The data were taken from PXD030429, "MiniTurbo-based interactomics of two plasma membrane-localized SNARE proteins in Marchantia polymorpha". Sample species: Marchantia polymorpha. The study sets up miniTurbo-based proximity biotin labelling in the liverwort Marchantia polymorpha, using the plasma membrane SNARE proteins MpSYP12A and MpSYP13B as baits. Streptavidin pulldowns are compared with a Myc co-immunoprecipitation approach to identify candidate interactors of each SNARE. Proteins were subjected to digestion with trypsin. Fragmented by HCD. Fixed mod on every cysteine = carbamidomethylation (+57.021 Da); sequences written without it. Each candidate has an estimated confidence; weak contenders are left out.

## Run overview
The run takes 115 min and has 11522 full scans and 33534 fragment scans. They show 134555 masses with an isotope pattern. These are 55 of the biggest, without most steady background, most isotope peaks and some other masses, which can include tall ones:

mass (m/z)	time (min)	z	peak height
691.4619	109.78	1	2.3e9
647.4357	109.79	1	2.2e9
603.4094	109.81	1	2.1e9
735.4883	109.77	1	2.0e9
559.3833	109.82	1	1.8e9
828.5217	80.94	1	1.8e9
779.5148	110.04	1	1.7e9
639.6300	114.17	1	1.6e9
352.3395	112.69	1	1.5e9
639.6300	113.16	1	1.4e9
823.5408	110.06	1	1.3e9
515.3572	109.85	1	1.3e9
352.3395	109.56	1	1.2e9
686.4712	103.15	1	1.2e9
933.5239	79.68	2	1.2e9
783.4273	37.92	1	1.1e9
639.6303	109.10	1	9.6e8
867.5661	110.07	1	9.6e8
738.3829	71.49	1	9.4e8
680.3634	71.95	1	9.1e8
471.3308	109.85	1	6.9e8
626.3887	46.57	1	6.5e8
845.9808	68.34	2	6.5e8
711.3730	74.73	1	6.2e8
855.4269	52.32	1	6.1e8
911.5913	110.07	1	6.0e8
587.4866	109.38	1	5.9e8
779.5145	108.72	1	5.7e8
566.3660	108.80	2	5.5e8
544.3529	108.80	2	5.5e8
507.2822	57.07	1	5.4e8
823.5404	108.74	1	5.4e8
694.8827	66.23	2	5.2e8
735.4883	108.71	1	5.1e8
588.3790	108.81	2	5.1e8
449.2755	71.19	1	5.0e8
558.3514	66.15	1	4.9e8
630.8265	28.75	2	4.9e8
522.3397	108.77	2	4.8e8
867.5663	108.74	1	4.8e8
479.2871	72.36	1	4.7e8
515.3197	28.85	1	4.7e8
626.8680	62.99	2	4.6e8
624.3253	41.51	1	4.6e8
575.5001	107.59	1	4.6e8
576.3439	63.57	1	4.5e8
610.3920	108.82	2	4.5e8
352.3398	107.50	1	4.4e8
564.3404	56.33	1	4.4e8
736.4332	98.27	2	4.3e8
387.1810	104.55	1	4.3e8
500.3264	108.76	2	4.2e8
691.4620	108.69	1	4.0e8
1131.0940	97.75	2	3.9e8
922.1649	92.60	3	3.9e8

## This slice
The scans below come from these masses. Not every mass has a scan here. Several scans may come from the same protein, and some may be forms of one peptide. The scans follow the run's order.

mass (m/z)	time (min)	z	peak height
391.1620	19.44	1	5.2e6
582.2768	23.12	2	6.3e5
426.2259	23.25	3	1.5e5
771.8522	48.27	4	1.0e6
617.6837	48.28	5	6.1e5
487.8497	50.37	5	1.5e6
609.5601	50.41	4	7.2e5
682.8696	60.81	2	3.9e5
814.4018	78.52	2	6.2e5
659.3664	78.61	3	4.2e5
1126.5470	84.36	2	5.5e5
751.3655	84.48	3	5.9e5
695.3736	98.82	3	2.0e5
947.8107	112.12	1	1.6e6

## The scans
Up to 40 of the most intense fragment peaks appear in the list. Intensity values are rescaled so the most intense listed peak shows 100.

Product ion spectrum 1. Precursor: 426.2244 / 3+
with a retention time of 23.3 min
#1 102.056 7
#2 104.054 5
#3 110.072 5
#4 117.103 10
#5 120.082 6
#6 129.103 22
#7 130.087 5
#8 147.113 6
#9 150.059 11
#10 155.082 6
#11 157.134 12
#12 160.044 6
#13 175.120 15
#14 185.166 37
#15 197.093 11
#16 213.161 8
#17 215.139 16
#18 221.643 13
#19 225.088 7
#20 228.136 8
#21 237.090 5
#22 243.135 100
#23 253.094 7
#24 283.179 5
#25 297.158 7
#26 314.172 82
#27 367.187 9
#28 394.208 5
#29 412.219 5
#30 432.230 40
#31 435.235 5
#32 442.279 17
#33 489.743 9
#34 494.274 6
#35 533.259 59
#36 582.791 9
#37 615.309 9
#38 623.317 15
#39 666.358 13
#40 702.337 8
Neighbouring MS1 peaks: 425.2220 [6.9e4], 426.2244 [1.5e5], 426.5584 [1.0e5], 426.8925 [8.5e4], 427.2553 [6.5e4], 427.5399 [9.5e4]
Assigned peaks: nothing assigned
Suggested sequence: unidentified

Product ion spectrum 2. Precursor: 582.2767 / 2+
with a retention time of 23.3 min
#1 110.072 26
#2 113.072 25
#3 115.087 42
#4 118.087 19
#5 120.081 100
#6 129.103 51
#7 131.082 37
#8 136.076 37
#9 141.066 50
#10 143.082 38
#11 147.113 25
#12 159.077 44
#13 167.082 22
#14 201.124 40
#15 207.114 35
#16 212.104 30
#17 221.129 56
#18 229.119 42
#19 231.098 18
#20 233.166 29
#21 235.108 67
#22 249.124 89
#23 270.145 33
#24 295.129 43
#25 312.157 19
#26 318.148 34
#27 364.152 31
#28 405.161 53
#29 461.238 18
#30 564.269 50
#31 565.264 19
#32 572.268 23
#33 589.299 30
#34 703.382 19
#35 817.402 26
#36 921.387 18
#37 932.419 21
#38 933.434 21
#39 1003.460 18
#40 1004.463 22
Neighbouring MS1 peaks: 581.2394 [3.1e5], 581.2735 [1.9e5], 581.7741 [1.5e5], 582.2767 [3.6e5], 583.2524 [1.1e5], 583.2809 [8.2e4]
Assigned peaks:
129.103: y1-H2O+
131.082: a2+
141.066: b2-H2O+
147.113: y1+
159.077: b2+
201.124: y2-NH3+
212.104: b3-H2O+
461.238: y4+
572.268: p-H2O++
589.299: y5+
817.402: y7+
932.419: y8+
1003.460: y9+
1004.463: y9+ iso1
Suggested sequence: GTADDIQNEAK selected as M+2
Estimated confidence: high, 99%
Protein: ATP-dependent Clp protease proteolytic subunit (AXG93_855s1080, A0A176VWM5)

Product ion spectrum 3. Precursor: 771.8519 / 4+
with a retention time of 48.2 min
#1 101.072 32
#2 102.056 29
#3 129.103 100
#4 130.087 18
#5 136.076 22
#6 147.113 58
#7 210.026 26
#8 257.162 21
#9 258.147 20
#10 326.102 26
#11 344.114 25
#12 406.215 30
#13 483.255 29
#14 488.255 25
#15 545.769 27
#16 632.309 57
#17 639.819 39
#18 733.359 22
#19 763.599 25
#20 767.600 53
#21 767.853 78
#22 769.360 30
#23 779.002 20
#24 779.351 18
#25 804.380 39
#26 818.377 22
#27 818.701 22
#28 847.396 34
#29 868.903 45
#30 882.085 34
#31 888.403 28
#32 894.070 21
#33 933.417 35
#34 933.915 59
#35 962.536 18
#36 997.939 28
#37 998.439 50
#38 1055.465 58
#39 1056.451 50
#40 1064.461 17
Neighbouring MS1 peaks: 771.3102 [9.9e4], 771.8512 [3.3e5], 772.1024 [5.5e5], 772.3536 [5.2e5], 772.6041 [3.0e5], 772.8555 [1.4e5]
Assigned peaks:
101.072: imm. Q
102.056: imm. E
129.103: y1-H2O+
130.087: y1-NH3+
136.076: imm. Y
147.113: y1+
257.162: y2-H2O+
258.147: y2-NH3+
406.215: y3+
483.255: b8++
488.255: y8++
545.769: y9++
632.309: y5+
639.819: b11++
733.359: y6+
767.600: p-NH3++++
767.853: p-NH3++++ iso1
804.380: b14++
818.377: b21+++
847.396: y7+
868.903: b15++
933.417: b16++
933.915: b16++ iso1
997.939: b17++
998.439: b17++ iso1
1055.465: b18++
Suggested sequence: VRGFEYGRPTDEEAEEEDKNTPEMQK
Estimated confidence: fairly high, 90%
Protein: DNA-directed RNA polymerase I subunit rpa49 (AXG93_4685s1030, A0A176WK72)

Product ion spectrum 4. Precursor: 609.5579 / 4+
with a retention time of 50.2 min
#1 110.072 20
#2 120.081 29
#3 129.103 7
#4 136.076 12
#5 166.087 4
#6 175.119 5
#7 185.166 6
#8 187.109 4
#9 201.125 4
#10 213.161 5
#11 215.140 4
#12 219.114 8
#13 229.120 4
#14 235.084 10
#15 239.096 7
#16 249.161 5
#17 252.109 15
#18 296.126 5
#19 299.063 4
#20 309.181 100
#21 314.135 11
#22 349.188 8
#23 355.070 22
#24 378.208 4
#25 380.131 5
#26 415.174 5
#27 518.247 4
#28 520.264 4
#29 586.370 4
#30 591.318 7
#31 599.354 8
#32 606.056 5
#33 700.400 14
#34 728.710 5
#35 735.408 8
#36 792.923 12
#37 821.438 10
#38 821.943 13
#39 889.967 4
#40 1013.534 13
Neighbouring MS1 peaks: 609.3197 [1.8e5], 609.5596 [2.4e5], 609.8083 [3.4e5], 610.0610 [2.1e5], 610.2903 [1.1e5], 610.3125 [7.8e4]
Assigned peaks:
110.072: imm. H
136.076: imm. Y
175.119: y1+
235.084: b2-NH3+
252.109: b2+
415.174: b3+
586.370: y5+
728.710: y19+++
735.408: y13++
792.923: y14++
821.438: y15++
821.943: y15++ iso1
889.967: y16++
Suggested sequence: NHYIEHGDAGNREDKLNALIR
Estimated confidence: fairly high, 90%
Protein: Ribosomal protein L30 ferredoxin-like fold domain-containing protein (AXG93_4492s1460, A0A176W789)

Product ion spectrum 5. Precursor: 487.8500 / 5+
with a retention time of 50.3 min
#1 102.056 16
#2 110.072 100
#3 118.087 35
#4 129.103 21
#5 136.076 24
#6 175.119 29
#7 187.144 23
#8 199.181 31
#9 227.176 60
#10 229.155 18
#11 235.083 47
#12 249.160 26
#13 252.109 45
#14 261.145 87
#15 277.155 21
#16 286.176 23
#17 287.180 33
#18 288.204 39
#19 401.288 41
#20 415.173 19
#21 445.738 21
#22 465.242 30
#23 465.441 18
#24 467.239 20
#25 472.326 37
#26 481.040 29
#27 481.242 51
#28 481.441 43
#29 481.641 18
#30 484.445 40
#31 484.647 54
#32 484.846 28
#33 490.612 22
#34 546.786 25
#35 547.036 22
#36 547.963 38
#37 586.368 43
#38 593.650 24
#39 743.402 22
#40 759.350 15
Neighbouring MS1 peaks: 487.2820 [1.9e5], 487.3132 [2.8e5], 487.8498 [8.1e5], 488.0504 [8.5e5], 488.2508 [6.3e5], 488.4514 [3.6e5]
Same neutral mass as scan 4, in a different charge state and at about the same time. The peaks in common include that scan's b2+, b3+, y1+ and y5+.
Assigned peaks:
102.056: imm. E
110.072: imm. H
136.076: imm. Y
175.119: y1+
199.181: LI-CO internal
227.176: LI internal
235.083: b2-NH3+
249.160: YI-CO internal
252.109: b2+
277.155: YI internal
288.204: y2+
401.288: y3+
415.173: b3+
472.326: y4+
484.445: p-NH3^5
484.647: p-NH3^5 iso1
484.846: p-NH3^5 iso2
490.612: y13+++
547.963: y15+++
586.368: y5+
593.650: y16+++
Suggested sequence: NHYIEHGDAGNREDKLNALIR
Estimated confidence: high, 99%
Protein: Ribosomal protein L30 ferredoxin-like fold domain-containing protein (AXG93_4492s1460, A0A176W789)

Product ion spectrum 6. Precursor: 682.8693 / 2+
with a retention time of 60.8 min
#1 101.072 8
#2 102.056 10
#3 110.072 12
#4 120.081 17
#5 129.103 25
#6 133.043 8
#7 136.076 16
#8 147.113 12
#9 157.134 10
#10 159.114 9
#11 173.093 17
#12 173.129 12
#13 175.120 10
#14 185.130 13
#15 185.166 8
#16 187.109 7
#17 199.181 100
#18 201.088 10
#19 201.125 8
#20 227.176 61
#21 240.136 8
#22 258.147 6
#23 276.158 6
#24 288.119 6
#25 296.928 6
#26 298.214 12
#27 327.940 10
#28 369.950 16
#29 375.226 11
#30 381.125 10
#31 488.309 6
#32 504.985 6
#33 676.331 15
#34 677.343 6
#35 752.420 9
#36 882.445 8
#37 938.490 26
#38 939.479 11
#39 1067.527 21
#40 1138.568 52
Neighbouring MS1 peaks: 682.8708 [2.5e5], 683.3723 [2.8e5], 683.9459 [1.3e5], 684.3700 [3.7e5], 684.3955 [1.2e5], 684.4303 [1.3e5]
Assigned peaks:
102.056: imm. E
129.103: y1-H2O+
136.076: imm. Y
147.113: y1+
157.134: LA-CO internal
173.093: AE-CO internal
185.130: LA internal
199.181: a2+
201.088: AE internal
227.176: b2+
258.147: y2-H2O+
276.158: y2+
288.119: GET internal
298.214: b3+
375.226: y3+
488.309: y4+
752.420: y6+
938.490: y8+
1067.527: y9+
1138.568: y10+
Suggested sequence: ILAEGETYIVEK
Estimated confidence: high, 99%
Protein: Transcriptional adapter (Mp_1g02190, A0AAF6AKM6)

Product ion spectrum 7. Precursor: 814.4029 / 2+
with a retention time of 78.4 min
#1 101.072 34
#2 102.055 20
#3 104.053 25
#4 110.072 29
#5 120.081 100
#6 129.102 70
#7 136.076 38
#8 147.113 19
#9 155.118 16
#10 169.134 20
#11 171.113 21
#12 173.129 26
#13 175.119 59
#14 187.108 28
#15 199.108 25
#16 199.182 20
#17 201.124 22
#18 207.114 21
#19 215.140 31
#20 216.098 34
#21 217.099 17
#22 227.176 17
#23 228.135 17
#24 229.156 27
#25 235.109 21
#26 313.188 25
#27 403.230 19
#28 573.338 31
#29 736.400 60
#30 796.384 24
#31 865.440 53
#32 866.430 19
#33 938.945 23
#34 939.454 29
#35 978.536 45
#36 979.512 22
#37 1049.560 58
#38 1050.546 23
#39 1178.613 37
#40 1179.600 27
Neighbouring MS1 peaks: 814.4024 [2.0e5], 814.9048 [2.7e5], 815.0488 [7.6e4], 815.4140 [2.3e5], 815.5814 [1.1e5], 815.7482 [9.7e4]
Assigned peaks:
101.072: imm. Q
102.055: imm. E
120.081: imm. F
136.076: imm. Y
171.113: GL internal
175.119: y1+
199.182: LI-CO internal
207.114: a2+
216.098: SQ internal
217.099: b2-H2O+
227.176: LI internal
235.109: b2+
403.230: y3+
573.338: y5+
736.400: y6+
865.440: y7+
978.536: y8+
1049.560: y9+
1178.613: y10+
Suggested sequence: FSSQEALEYGLIDR
Estimated confidence: high, 99%
Protein: ATP-dependent Clp protease proteolytic subunit (AXG93_855s1080, A0A176VWM5)

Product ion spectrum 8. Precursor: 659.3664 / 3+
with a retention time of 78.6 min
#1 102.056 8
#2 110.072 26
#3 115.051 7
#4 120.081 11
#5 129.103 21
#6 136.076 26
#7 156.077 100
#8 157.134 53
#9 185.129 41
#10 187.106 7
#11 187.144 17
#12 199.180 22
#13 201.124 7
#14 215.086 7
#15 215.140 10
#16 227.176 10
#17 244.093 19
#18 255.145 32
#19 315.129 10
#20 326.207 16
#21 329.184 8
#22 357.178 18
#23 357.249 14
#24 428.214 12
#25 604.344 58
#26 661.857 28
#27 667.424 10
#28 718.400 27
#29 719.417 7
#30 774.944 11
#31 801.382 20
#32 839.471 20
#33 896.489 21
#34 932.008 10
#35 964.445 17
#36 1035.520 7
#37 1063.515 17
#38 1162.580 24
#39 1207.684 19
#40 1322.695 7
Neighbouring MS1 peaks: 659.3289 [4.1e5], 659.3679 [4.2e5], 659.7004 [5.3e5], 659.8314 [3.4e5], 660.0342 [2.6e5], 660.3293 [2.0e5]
Assigned peaks:
102.056: imm. E
115.051: GG internal
157.134: a2+
185.129: b2+
199.180: II-CO internal
201.124: SL internal
227.176: II internal
244.093: GGE internal
315.129: AGGE internal
326.207: y3+
329.184: ASLG internal
357.178: GGEI internal
428.214: b5+
604.344: y12++
661.857: y13++
667.424: y6+
718.400: y14++
774.944: y15++
839.471: y8+
896.489: y18++
932.008: y19++
1207.684: y12+
1322.695: y13+
Suggested sequence: LAGGEIIDPASLGDGKRPPL
Estimated confidence: fairly high, 90%
Protein: Transcriptional adapter (Mp_1g02190, A0AAF6AKM6)

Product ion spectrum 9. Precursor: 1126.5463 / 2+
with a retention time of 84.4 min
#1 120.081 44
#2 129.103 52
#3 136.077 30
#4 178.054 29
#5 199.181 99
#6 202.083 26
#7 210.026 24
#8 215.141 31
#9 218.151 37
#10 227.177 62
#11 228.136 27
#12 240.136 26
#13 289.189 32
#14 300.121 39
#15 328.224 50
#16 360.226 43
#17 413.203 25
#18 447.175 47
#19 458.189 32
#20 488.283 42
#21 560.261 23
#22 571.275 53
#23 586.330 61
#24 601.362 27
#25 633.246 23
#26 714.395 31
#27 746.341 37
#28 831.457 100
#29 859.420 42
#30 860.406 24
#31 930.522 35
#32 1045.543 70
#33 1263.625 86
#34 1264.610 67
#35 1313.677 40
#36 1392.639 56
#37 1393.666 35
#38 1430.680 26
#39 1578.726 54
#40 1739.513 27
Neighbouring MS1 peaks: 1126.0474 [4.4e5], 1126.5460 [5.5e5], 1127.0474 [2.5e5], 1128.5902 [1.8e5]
Assigned peaks:
129.103: y1-H2O+
199.181: a2+
215.141: IT internal
218.151: y2+
227.177: b2+
289.189: y3+
328.224: b3+
360.226: y4+
447.175: TSEE internal
488.283: y5+
601.362: y6+
831.457: y8+
859.420: b7+
930.522: y9+
1045.543: y10+
1263.625: y12+
1578.726: y14+
Suggested sequence: IITSEEWESMDVTELQAAAK selected as M+1
Estimated confidence: high, 99%
Protein: DNA-directed RNA polymerase I subunit rpa49 (AXG93_4685s1030, A0A176WK72)

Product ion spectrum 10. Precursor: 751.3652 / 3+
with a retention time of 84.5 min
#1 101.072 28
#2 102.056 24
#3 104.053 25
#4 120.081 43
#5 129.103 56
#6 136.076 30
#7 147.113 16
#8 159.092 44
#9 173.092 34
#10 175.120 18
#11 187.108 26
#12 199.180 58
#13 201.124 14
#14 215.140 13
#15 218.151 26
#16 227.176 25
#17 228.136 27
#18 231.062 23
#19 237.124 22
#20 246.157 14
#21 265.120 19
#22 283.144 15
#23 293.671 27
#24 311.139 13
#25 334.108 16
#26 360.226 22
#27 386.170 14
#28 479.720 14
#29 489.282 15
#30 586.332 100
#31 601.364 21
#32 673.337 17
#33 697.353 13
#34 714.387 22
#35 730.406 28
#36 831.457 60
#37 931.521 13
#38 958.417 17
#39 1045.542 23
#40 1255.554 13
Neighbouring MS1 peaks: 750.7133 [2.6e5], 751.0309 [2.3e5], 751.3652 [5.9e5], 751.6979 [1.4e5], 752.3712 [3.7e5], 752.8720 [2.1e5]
Assigned peaks:
101.072: imm. Q
102.056: imm. E
104.053: imm. M
129.103: y1-H2O+
147.113: y1+
159.092: imm. W
199.180: a2+
201.124: y2-NH3+
218.151: y2+
227.176: b2+
334.108: SMD internal
360.226: y4+
601.364: y6+
673.337: b6+
730.406: y7+
831.457: y8+
1045.542: y10+
Suggested sequence: IITSEEWESMDVTELQAAAK selected as M+1
Estimated confidence: fairly high, 90%
Protein: DNA-directed RNA polymerase I subunit rpa49 (AXG93_4685s1030, A0A176WK72)

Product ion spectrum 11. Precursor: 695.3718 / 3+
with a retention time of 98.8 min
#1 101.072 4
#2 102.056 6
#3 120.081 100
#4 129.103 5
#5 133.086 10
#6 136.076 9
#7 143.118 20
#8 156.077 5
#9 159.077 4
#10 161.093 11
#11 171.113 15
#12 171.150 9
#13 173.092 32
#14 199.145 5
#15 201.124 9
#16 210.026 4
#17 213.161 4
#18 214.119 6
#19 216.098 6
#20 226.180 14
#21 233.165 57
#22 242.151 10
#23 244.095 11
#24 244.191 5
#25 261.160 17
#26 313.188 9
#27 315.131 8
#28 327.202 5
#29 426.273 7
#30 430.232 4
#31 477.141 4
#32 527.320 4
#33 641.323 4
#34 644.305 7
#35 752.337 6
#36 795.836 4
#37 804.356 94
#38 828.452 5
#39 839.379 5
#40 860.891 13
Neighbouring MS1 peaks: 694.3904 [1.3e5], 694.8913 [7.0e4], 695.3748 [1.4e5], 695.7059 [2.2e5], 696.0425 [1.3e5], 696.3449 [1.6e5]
Assigned peaks: nothing assigned
Suggested sequence: no confident match

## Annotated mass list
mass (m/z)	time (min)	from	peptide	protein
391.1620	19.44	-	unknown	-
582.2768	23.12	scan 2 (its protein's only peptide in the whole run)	GTADDIQNEAK selected as M+2	ATP-dependent Clp protease proteolytic subunit (A0A176VWM5) (rests on one peptide)
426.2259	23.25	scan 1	unknown	-
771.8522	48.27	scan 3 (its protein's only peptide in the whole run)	VRGFEYGRPTDEEAEEEDKNTPEMQK	DNA-directed RNA polymerase I subunit rpa49 (A0A176WK72) (rests on one peptide)
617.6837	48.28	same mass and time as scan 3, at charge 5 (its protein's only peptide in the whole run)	VRGFEYGRPTDEEAEEEDKNTPEMQK	DNA-directed RNA polymerase I subunit rpa49 (A0A176WK72) (rests on one peptide)
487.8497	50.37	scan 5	NHYIEHGDAGNREDKLNALIR	Ribosomal protein L30 ferredoxin-like fold domain-containing protein (A0A176W789)
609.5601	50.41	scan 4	NHYIEHGDAGNREDKLNALIR	Ribosomal protein L30 ferredoxin-like fold domain-containing protein (A0A176W789)
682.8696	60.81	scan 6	ILAEGETYIVEK	Transcriptional adapter (A0AAF6AKM6)
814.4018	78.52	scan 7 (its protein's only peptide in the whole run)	FSSQEALEYGLIDR	ATP-dependent Clp protease proteolytic subunit (A0A176VWM5) (rests on one peptide)
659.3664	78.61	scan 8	LAGGEIIDPASLGDGKRPPL	Transcriptional adapter (A0AAF6AKM6)
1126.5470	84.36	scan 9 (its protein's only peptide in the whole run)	IITSEEWESMDVTELQAAAK selected as M+1	DNA-directed RNA polymerase I subunit rpa49 (A0A176WK72) (rests on one peptide)
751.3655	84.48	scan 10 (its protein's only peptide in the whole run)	IITSEEWESMDVTELQAAAK selected as M+1	DNA-directed RNA polymerase I subunit rpa49 (A0A176WK72) (rests on one peptide)
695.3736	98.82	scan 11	unknown	-
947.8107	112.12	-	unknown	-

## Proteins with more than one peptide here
- Scans 2 and 7: 2 peptides of ATP-dependent Clp protease proteolytic subunit (AXG93_855s1080, A0A176VWM5). These scans cover residues 222-232 and 266-279 of its 301 residues.
- Scans 3, 9 and 10: 2 peptides of DNA-directed RNA polymerase I subunit rpa49 (AXG93_4685s1030, A0A176WK72). These scans cover residues 124-149 and 237-256 of its 460 residues.
- Scans 6 and 8: 2 peptides of Transcriptional adapter (Mp_1g02190, A0AAF6AKM6). These scans cover residues 28-47 and 433-444 of its 614 residues.